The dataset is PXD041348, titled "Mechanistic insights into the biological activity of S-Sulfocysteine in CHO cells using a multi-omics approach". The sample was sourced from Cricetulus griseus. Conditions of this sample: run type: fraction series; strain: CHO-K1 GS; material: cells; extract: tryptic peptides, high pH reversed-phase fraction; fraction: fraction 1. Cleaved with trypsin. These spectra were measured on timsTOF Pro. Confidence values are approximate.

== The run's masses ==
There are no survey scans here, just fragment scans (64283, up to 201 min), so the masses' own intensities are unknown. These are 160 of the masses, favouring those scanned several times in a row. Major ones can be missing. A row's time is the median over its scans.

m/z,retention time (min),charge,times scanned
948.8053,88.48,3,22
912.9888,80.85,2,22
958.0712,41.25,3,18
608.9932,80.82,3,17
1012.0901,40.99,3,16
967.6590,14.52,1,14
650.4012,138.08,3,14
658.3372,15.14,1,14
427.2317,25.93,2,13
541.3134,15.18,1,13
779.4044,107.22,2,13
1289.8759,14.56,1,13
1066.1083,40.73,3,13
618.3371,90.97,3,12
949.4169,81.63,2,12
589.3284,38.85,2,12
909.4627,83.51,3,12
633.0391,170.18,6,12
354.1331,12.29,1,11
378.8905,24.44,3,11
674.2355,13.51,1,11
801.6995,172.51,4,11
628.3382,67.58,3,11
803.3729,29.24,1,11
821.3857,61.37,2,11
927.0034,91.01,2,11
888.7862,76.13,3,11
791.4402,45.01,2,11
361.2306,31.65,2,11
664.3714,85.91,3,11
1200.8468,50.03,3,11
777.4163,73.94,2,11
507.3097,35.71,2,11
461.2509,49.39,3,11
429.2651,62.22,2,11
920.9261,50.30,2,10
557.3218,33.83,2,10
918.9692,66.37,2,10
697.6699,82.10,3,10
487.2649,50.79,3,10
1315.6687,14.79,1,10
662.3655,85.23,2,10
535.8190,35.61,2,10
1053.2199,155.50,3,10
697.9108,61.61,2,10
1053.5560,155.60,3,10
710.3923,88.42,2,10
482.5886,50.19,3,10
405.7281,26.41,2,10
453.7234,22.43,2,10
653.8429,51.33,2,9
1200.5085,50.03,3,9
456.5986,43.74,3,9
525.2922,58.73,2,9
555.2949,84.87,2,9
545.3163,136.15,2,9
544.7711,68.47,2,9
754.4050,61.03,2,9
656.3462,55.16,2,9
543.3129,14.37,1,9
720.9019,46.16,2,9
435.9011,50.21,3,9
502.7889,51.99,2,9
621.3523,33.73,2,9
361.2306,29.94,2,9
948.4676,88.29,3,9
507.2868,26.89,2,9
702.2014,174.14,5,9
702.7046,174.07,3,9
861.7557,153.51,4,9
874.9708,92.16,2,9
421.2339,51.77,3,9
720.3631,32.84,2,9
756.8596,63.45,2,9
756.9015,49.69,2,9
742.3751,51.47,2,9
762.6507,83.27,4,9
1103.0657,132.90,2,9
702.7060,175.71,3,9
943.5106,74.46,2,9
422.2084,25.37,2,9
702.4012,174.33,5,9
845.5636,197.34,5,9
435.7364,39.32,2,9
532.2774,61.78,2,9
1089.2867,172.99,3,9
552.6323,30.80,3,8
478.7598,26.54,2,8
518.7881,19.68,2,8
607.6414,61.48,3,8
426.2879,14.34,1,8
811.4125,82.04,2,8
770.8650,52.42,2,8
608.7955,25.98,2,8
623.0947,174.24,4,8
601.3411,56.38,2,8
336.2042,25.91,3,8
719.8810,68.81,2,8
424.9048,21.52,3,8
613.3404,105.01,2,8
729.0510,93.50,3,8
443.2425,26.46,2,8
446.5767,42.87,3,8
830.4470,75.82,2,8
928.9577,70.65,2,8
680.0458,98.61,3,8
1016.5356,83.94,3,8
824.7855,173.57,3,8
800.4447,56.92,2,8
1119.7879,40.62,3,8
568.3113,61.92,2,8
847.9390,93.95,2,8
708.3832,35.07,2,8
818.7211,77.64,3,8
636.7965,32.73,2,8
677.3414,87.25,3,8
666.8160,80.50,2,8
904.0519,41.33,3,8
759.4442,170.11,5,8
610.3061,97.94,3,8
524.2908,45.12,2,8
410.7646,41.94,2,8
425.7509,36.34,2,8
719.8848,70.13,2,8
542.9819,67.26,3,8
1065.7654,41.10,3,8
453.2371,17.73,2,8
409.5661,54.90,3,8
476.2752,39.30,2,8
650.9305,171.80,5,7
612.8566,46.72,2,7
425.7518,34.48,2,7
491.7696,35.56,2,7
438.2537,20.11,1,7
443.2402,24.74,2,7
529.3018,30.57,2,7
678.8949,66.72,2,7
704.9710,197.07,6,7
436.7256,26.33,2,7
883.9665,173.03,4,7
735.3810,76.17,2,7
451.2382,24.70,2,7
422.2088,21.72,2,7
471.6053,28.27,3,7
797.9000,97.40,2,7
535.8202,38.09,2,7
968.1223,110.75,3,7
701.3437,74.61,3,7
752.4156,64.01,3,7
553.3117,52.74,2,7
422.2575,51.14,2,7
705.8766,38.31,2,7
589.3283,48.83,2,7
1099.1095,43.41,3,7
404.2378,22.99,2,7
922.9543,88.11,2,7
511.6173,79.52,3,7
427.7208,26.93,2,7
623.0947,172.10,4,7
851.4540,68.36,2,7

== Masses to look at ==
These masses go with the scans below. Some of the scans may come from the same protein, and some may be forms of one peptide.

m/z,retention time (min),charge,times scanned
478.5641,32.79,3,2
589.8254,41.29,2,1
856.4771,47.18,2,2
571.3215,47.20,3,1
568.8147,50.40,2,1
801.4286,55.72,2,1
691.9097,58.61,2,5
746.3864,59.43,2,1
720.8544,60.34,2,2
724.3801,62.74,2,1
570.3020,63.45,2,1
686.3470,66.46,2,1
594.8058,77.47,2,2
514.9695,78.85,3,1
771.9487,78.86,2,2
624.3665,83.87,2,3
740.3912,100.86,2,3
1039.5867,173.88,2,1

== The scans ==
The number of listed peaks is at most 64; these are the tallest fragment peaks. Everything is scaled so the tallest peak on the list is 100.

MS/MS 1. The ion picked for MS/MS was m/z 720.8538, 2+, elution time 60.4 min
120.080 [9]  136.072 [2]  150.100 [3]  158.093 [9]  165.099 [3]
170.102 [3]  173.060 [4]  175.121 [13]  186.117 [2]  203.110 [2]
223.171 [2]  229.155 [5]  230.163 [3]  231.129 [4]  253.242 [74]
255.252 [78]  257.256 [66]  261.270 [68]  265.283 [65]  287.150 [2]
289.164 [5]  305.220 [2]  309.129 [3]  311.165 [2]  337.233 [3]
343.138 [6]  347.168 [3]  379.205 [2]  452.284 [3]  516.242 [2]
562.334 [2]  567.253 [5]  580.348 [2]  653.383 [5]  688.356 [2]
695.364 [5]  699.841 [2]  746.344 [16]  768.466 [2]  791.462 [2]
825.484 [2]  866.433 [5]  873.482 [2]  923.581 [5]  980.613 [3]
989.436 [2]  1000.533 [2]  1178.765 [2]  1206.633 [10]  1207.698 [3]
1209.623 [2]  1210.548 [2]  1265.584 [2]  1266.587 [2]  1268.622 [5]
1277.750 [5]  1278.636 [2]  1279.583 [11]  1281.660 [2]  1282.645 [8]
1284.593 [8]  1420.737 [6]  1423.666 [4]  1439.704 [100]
Peptide: [TMTpro]-FQDGNVEGDR
Probability correct: 90%
Not ruled out: none close
Protein: Nuclear pore complex protein Nup205 isoform X3 (Nup205, A0A9J7F4N1)
Matched peaks:
120.08: imm F
158.09: y1-NH3+
175.12: y1+
347.17: y3+
452.28: b1+
562.33: b2-H2O+
580.35: b2+
695.36: b3+
746.34: y7+
866.43: b5+
989.44: y9+
1266.59: b9+

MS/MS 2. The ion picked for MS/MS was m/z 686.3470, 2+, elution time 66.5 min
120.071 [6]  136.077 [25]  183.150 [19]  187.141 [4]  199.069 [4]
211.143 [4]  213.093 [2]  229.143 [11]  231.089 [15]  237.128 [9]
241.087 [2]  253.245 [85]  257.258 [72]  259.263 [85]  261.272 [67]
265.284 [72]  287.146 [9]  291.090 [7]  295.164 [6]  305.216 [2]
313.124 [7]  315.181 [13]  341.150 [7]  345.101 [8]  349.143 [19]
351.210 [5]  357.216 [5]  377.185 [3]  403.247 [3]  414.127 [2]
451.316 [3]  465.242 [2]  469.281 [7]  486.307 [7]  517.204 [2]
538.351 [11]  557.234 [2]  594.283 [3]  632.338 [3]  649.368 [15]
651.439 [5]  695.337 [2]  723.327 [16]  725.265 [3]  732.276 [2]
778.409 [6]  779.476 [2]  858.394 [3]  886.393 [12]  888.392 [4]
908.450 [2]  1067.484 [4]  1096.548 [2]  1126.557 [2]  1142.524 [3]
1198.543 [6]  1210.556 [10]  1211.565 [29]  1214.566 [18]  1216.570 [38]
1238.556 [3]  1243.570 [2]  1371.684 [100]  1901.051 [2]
Peptide: [TMTpro]-C[Carbamidomethyl]EEYPLTR
Probability correct: 90%
Not ruled out: none close
Protein: Nuclear pore complex protein Nup205 isoform X3 (Nup205, A0A9J7F4N1)
Matched peaks:
136.08: imm Y
305.22: whole tag
465.24: b1+
469.28: y4-NH3+
486.31: y4+
594.28: b2+
632.34: y5-NH3+
649.37: y5+
695.34: a3+
723.33: b3+
778.41: y6+
858.39: a4+
886.39: b4+
1096.55: b6+
1371.68: precursor+

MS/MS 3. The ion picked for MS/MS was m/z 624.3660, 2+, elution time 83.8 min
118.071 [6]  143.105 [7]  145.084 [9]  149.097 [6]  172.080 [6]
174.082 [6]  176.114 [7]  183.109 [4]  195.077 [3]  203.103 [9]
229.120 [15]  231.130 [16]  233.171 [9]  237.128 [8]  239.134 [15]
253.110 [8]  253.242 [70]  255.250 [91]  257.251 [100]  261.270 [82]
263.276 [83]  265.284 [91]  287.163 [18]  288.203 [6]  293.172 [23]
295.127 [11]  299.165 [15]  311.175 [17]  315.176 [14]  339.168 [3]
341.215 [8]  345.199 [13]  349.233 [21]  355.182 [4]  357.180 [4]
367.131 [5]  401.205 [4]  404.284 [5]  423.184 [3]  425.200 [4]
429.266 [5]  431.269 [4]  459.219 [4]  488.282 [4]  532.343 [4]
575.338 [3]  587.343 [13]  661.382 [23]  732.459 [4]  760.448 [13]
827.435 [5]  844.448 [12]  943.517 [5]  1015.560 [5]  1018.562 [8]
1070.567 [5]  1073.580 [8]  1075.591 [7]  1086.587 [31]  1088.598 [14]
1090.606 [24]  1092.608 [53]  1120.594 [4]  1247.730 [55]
Peptide: [TMTpro]-VQEVAELR
Probability correct: 90%
Not ruled out: none close
Protein: CAP-Gly domain-containing linker protein 1 isoform X1 (Clip1, A0A9J7GTR7)
Matched peaks:
288.20: y2+
404.28: b1+
488.28: y4+
532.34: b2+
587.34: y5+
661.38: b3+
732.46: a4+
760.45: b4+
827.44: y7-NH3+
844.45: y7+
943.52: b6-NH3+
1247.73: precursor+

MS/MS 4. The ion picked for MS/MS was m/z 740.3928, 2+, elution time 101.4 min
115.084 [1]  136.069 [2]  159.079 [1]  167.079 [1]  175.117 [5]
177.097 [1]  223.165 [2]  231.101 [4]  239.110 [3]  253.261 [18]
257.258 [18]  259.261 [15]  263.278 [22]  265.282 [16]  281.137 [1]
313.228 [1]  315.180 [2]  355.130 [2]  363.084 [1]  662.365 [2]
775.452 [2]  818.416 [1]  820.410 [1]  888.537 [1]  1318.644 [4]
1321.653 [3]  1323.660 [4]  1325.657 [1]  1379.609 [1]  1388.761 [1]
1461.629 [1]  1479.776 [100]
Peptide: [TMTpro]-EIDLLC[Carbamidomethyl]QER
Probability correct: 90%
Not ruled out: none close
Protein: Microtubule-associated protein RP/EB family member 2 (Mapre2, A0A8C2MHJ7)
Matched peaks:
175.12: y1+
662.37: b3+
775.45: b4+
818.42: y6+
888.54: b5+
1479.78: precursor+

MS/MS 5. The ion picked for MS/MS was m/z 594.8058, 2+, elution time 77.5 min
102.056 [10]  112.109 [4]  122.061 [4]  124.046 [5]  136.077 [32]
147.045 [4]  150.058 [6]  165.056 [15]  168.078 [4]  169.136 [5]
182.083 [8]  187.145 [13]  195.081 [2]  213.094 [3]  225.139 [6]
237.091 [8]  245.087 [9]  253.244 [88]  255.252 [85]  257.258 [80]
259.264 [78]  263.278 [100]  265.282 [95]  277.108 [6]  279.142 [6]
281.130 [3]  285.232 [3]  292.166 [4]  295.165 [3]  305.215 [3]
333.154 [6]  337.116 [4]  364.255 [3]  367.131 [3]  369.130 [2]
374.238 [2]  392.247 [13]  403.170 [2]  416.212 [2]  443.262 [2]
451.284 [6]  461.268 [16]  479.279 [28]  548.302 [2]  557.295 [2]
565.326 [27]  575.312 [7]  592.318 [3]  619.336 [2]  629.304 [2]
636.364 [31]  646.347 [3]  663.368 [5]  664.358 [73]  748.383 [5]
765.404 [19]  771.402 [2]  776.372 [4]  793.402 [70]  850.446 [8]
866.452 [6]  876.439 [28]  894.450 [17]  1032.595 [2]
Peptide: [TMTpro]-SSNAETLY
Probability correct: 99%
Not ruled out: none close
Protein: Proteasome activator complex subunit 3 (Psme3, G3HLZ2)
Matched peaks:
102.06: imm E
136.08: imm Y
182.08: y1+
295.17: y2+
305.22: whole tag
364.26: a1+
392.25: b1+
451.28: a2+
461.27: b2-H2O+
479.28: b2+
565.33: a3+
575.31: b3-H2O+
636.36: a4+
646.35: b4-H2O+
664.36: b4+
765.40: a5+
776.37: b5-NH3+
793.40: b5+
866.45: a6+
876.44: b6-H2O+
894.45: b6+

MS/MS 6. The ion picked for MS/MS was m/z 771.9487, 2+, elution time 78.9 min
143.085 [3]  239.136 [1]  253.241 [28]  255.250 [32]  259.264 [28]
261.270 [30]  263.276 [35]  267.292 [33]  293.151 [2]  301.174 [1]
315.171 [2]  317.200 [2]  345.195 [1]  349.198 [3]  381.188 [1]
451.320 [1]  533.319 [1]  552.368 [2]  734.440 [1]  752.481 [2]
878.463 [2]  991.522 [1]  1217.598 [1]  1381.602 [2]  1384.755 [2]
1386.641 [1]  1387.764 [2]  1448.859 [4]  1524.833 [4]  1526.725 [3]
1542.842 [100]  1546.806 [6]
Peptide: [TMTpro]-VEEESITK[TMTpro]
Probability correct: 90%
Not ruled out: none close
Protein: CAP-Gly domain-containing linker protein 1 isoform X1 (Clip1, A0A9J7GTR7)
Matched peaks:
451.32: y1+
533.32: b2+
552.37: y2+
752.48: y4+
991.52: b6+

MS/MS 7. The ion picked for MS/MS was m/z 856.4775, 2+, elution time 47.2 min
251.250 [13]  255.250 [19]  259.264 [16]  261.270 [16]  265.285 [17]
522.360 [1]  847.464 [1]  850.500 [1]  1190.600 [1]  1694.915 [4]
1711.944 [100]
Peptide: [TMTpro]-AEQTQQEAAK[TMTpro]
Probability correct: 60%
Not ruled out: none close
Protein: CAP-Gly domain-containing linker protein 1 isoform X1 (Clip1, A0A9J7GTR7), if the peptide is right
Matched peaks:
522.36: y2+
847.46: precursor-H2O++
850.50: y5+
1190.60: b8+
1711.94: precursor+

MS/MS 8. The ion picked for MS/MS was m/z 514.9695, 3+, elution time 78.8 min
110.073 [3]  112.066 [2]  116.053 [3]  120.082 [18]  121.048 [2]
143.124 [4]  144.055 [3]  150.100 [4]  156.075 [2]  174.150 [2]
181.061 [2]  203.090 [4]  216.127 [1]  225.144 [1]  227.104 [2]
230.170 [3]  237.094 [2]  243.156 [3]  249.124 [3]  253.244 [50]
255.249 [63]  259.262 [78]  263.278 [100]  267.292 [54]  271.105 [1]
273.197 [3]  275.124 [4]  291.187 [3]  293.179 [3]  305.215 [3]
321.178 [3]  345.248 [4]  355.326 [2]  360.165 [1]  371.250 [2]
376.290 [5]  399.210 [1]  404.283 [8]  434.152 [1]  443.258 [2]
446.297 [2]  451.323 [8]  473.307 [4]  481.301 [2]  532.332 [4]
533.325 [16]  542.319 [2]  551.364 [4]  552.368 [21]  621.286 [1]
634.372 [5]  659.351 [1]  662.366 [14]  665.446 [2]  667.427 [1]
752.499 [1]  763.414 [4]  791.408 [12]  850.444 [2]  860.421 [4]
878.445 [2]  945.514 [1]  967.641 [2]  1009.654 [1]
Same neutral mass as scan 6, in a different charge state and at about the same time. The peaks in common include scan 6's b2+, y1+ and y2+.
Peptide: [TMTpro]-VEEESITK[TMTpro]
Probability correct: 99%
Not ruled out: none close
Protein: CAP-Gly domain-containing linker protein 1 isoform X1 (Clip1, A0A9J7GTR7)
Matched peaks:
305.22: whole tag
376.29: a1+
404.28: b1+
451.32: y1+
533.33: b2+
552.37: y2+
634.37: a3+
662.37: b3+
665.45: y3+
763.41: a4+
791.41: b4+
850.44: a5+
860.42: b5-H2O+
878.45: b5+

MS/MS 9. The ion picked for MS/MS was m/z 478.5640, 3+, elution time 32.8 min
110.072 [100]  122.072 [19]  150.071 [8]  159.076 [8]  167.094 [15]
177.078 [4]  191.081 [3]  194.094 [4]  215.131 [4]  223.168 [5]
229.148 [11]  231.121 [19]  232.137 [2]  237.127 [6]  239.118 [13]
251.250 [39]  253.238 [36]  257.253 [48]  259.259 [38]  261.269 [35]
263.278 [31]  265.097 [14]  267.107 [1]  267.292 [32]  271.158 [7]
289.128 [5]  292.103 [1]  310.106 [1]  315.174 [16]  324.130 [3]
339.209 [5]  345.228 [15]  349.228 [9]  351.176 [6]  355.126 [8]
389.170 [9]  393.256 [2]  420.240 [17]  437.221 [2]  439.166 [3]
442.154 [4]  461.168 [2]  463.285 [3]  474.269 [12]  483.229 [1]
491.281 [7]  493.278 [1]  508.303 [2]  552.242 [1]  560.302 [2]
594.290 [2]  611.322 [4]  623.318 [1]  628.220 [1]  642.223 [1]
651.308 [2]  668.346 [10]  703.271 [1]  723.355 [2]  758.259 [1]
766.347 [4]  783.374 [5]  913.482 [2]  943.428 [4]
Peptide: [TMTpro]-DAC[Carbamidomethyl]DGHEIGR
Probability correct: 99%
Not ruled out: none close
Protein: Nuclear pore complex protein Nup205 isoform X3 (Nup205, A0A9J7F4N1)
Matched peaks:
110.07: imm H
232.14: y2+
324.13: internal-GHE
345.23: y3+
420.24: b1+
463.29: a2+
474.27: y4+
491.28: b2+
594.29: y5-NH3+
611.32: y5+
623.32: a3+
651.31: b3+
668.35: y6+
766.35: b4+
783.37: y7+

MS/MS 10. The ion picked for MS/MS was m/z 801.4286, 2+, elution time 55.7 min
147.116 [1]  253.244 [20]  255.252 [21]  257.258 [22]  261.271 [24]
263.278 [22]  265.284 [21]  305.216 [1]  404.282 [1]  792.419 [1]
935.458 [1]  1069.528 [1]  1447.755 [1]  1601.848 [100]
Peptide: [TMTpro]-VEEGSESEK[TMTpro]
Probability correct: 90%
Not ruled out: none close
Protein: Nuclear pore complex protein Nup205 isoform X3 (Nup205, A0A9J7F4N1)
Matched peaks:
305.22: whole tag
404.28: b1+
792.42: precursor-H2O++
935.46: b6+
1069.53: y7+
1601.85: precursor+

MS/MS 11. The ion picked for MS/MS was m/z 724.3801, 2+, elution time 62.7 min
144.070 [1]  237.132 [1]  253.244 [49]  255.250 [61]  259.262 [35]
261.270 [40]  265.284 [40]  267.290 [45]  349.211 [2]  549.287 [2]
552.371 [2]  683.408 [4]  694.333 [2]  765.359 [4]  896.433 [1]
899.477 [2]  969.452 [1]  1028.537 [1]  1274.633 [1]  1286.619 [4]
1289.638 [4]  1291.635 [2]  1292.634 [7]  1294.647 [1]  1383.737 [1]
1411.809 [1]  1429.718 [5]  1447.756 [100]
Peptide: [TMTpro]-DETDMTK[TMTpro]
Probability correct: 70%
Not ruled out: none close
Protein: Elongation factor 1-beta (Eef1b2, A0A3L7IBK4), if the peptide is right
Matched peaks:
549.29: b2+
552.37: y2+
683.41: y3+
765.36: b4+
899.48: y5+
1028.54: y6+
1447.76: precursor+

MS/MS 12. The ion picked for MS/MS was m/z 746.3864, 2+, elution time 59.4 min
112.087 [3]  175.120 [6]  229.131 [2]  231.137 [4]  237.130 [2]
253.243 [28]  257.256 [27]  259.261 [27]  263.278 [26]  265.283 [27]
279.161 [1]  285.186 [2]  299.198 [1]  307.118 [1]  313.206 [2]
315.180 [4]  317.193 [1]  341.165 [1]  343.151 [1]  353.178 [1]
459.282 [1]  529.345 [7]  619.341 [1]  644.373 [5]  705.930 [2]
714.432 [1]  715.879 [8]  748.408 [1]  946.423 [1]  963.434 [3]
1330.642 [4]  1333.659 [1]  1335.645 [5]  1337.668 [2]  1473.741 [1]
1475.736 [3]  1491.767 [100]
Peptide: [TMTpro]-GQENDDLIQR
Probability correct: 90%
Not ruled out: none close
Protein: Microtubule-associated protein RP/EB family member 2 (Mapre2, A0A8C2MHJ7)
Matched peaks:
112.09: imm R-NH3
175.12: y1+
529.35: y4+
619.34: b3+
644.37: y5+
963.43: b6+
1491.77: precursor+

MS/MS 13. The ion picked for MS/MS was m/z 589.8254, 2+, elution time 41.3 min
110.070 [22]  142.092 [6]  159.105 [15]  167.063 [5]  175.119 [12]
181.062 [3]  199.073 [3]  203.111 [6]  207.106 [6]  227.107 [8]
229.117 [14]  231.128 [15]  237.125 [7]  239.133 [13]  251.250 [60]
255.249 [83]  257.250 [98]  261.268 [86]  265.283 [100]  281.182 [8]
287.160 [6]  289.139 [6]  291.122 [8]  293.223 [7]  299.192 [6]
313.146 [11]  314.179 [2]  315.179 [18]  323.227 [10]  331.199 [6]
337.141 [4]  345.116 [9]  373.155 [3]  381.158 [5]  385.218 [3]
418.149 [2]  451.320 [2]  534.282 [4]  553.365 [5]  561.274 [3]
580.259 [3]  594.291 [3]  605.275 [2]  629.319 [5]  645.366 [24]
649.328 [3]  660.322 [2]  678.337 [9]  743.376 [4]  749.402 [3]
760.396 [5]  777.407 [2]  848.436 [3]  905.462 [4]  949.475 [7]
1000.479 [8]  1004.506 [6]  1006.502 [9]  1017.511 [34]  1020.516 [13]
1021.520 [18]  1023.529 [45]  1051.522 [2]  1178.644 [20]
Peptide: [TMTpro]-NDGSVAGVR
Probability correct: 90%
Not ruled out: none close
Protein: CAP-Gly domain-containing linker protein 1 isoform X1 (Clip1, A0A9J7GTR7)
Matched peaks:
175.12: y1+
314.18: y3-NH3+
385.22: y4-NH3+
534.28: b2+
645.37: y7+
660.32: b4-H2O+
678.34: b4+
743.38: y8-NH3+
760.40: y8+
777.41: b5+
848.44: b6+
905.46: b7+
1178.64: precursor+

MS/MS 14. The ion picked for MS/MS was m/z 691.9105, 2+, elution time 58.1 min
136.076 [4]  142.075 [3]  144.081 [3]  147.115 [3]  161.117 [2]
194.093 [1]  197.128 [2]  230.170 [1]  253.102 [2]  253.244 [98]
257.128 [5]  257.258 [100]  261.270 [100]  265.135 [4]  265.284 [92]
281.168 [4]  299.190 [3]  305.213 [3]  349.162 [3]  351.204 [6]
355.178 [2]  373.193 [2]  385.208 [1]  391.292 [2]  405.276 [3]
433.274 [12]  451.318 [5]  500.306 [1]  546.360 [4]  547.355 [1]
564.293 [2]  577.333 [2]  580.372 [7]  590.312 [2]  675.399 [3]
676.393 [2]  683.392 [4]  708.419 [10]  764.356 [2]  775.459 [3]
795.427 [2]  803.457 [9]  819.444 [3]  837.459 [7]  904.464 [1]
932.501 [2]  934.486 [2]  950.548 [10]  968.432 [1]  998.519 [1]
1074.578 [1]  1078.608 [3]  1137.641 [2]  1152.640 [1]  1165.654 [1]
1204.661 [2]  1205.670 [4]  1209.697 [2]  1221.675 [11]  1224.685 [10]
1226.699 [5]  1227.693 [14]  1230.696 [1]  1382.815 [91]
Peptide: [TMTpro]-QLEGAEK[TMTpro]
Probability correct: 90%
Not ruled out: none close
Protein: CAP-Gly domain-containing linker protein 1 isoform X1 (Clip1, A0A9J7GTR7)
Matched peaks:
305.21: whole tag
405.28: a1+
433.27: b1+
451.32: y1+
546.36: b2+
580.37: y2+
675.40: b3+
683.39: precursor-NH3++
708.42: y4+
775.46: a5+
803.46: b5+
819.44: y5-H2O+
837.46: y5+
932.50: b6+
950.55: y6+
1382.82: precursor+

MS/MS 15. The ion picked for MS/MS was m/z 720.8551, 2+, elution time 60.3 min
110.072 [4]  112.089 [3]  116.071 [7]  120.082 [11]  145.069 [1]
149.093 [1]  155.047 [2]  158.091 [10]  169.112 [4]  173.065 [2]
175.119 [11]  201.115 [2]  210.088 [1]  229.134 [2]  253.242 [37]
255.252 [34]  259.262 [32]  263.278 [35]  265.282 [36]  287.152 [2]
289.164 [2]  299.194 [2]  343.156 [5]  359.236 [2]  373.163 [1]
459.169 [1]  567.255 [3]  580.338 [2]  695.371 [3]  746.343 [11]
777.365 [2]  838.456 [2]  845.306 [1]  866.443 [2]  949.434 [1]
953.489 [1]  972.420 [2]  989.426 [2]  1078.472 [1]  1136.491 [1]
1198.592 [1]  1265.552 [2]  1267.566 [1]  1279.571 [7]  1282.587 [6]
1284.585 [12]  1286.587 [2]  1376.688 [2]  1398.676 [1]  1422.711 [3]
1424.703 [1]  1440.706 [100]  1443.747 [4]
The same precursor as scan 1 and at about the same time. The peaks in common include that scan's b2+, b3+, b5+, y1+, y7+ and y9+.
Peptide: [TMTpro]-FQDGNVEGDR
Probability correct: 90%
Not ruled out: none close
Protein: Nuclear pore complex protein Nup205 isoform X3 (Nup205, A0A9J7F4N1)
Matched peaks:
120.08: imm F
158.09: y1-NH3+
175.12: y1+
580.34: b2+
695.37: b3+
746.34: y7+
866.44: b5+
972.42: y9-NH3+
989.43: y9+
1440.71: precursor+

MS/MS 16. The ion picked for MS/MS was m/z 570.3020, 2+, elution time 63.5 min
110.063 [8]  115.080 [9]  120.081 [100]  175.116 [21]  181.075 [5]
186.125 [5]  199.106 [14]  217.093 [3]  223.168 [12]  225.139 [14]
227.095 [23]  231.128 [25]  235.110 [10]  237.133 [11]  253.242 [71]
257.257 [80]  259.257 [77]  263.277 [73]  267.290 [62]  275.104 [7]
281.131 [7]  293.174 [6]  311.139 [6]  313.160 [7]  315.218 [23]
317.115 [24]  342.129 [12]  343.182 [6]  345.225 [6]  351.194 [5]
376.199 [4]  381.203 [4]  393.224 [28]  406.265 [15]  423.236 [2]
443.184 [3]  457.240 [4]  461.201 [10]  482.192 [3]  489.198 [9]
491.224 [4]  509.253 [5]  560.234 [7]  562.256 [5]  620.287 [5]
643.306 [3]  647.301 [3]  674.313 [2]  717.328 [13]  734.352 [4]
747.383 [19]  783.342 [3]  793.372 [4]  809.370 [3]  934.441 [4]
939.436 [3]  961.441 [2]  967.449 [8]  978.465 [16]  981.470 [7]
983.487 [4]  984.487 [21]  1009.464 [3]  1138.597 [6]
Peptide: unidentified

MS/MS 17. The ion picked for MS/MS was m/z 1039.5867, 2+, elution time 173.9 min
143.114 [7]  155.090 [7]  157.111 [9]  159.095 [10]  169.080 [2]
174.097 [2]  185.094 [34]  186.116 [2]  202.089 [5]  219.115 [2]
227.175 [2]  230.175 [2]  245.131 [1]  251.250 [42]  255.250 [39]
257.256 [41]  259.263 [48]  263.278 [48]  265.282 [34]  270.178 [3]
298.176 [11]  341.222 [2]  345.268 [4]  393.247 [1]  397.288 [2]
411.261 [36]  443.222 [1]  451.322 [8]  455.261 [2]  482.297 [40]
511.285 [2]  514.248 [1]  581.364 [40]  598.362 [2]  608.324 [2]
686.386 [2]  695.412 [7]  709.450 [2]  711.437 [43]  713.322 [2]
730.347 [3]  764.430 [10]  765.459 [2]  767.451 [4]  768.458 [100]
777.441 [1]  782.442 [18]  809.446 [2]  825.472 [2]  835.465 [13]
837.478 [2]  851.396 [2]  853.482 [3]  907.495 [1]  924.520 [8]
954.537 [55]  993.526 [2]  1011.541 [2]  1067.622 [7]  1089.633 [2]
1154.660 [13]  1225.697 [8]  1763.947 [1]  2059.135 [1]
Peptide: [Acetyl]-AALLAVNSAASLWGPYK[TMTpro]
Probability correct: 99%
Not ruled out: none close
Protein: Nuclear pore complex protein Nup205 isoform X3 (Nup205, A0A9J7F4N1)
Matched peaks:
185.09: b2+
227.18: internal-LL
270.18: a3+
298.18: b3+
393.25: b4-H2O+
411.26: b4+
451.32: y1+
482.30: b5+
581.36: b6+
695.41: b7+
711.44: y3+
764.43: b8-H2O+
768.46: y4+
782.44: b8+
835.47: b9-H2O+
853.48: b9+
907.50: b10-NH3+
924.52: b10+
954.54: y5+
993.53: b11-H2O+
1011.54: b11+
1067.62: y6+
1154.66: y7+
1225.70: y8+
1763.95: y14-NH3+

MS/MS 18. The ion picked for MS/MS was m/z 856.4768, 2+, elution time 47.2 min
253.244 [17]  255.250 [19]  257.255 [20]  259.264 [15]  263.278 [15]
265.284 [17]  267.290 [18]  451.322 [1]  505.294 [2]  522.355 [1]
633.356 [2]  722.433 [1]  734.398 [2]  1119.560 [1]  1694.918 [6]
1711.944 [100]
Peptide: [TMTpro]-AEQTQQEAAK[TMTpro]
Probability correct: 90%
Not ruled out: none close
Protein: CAP-Gly domain-containing linker protein 1 isoform X1 (Clip1, A0A9J7GTR7)
Matched peaks:
451.32: y1+
505.29: b2+
522.36: y2+
633.36: b3+
722.43: y4+
734.40: b4+
1119.56: b7+
1711.94: precursor+

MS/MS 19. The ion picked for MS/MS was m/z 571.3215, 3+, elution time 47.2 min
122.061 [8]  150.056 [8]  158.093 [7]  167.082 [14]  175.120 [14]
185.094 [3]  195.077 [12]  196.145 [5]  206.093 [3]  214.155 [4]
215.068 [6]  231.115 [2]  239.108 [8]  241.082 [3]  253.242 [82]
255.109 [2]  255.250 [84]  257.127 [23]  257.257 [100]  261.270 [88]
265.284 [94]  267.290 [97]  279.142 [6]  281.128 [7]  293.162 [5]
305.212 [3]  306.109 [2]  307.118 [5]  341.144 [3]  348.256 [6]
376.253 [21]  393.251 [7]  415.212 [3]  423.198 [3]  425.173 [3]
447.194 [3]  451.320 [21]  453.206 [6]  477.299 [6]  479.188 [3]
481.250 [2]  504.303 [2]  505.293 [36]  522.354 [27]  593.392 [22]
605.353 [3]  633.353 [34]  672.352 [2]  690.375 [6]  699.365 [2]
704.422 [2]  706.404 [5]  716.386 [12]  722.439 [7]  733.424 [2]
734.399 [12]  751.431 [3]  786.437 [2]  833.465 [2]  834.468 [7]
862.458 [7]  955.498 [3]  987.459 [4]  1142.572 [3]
Same neutral mass as scan 18, in a different charge state and at about the same time. Shared peaks include that scan's b2+, b3+, b4+, y1+, y2+ and y4+.
Peptide: [TMTpro]-AEQTQQEAAK[TMTpro]
Probability correct: 99%
Not ruled out: none close
Protein: CAP-Gly domain-containing linker protein 1 isoform X1 (Clip1, A0A9J7GTR7)
Matched peaks:
305.21: whole tag
348.26: a1+
376.25: b1+
451.32: y1+
477.30: a2+
505.29: b2+
522.35: y2+
593.39: y3+
605.35: a3+
633.35: b3+
704.42: y4-H2O+
706.40: a4+
716.39: b4-H2O+
722.44: y4+
734.40: b4+
833.47: y5-NH3+
834.47: a5+
862.46: b5+

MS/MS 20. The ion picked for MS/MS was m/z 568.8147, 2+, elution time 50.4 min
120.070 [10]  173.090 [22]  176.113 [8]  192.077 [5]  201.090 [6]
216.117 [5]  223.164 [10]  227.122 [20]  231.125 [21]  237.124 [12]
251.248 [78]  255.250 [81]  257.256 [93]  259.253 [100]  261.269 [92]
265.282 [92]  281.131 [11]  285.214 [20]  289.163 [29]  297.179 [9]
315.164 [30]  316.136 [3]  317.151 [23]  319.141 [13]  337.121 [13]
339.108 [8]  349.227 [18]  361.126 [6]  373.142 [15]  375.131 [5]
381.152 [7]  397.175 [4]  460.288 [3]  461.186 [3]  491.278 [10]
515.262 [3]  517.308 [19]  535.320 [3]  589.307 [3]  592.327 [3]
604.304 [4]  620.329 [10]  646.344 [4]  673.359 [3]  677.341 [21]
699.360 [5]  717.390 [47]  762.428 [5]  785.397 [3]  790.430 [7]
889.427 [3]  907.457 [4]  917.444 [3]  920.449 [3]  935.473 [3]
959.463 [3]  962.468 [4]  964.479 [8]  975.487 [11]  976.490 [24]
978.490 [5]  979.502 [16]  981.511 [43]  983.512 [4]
Peptide: [TMTpro]-DAEGLTAR
Probability correct: 90%
Not ruled out: none close
Protein: Integrator complex subunit 4 (A0A8C2MEJ2)
Matched peaks:
315.16: y6-NH3++
460.29: y4+
491.28: b2+
517.31: y5+
592.33: a3+
620.33: b3+
646.34: y6+
677.34: b4+
717.39: y7+
762.43: a5+
790.43: b5+

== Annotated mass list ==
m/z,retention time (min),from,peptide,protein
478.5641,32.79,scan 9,[TMTpro]-DAC[Carbamidomethyl]DGHEIGR,Nup205
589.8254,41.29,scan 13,[TMTpro]-NDGSVAGVR,Clip1
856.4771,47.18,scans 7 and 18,[TMTpro]-AEQTQQEAAK[TMTpro],Clip1
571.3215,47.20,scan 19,[TMTpro]-AEQTQQEAAK[TMTpro],Clip1
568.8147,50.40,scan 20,[TMTpro]-DAEGLTAR,Integrator complex subunit 4 (A0A8C2MEJ2)
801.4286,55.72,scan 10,[TMTpro]-VEEGSESEK[TMTpro],Nup205
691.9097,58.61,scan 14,[TMTpro]-QLEGAEK[TMTpro],Clip1
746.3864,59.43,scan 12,[TMTpro]-GQENDDLIQR,Mapre2
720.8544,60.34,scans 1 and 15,[TMTpro]-FQDGNVEGDR,Nup205
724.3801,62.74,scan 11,[TMTpro]-DETDMTK[TMTpro] (uncertain),"Eef1b2, if the peptide is right"
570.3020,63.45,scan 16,unknown,-
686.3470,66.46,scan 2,[TMTpro]-C[Carbamidomethyl]EEYPLTR,Nup205
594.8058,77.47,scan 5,[TMTpro]-SSNAETLY,Psme3
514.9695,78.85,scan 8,[TMTpro]-VEEESITK[TMTpro],Clip1
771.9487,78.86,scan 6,[TMTpro]-VEEESITK[TMTpro],Clip1
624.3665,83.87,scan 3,[TMTpro]-VQEVAELR,Clip1
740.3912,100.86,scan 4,[TMTpro]-EIDLLC[Carbamidomethyl]QER,Mapre2
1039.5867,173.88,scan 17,[Acetyl]-AALLAVNSAASLWGPYK[TMTpro],Nup205

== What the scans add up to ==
- Scans 1, 2, 9, 10, 15 and 17: 5 peptides of Nuclear pore complex protein Nup205 isoform X3 (Nup205, A0A9J7F4N1). These scans cover residues 2-18, 698-705, 966-974, 1484-1493 and 1733-1742 of its 2012 residues.
- Scans 3, 6, 8, 13, 14, 18 and 19: 5 peptides of CAP-Gly domain-containing linker protein 1 isoform X1 (Clip1, A0A9J7GTR7). These scans cover residues 99-107, 444-451, 522-529, 795-801 and 985-994 of its 2193 residues. Scan 7 may belong here too.
- Scans 4 and 12: 2 peptides of Microtubule-associated protein RP/EB family member 2 (Mapre2, A0A8C2MHJ7). These scans cover residues 273-291 of its 326 residues.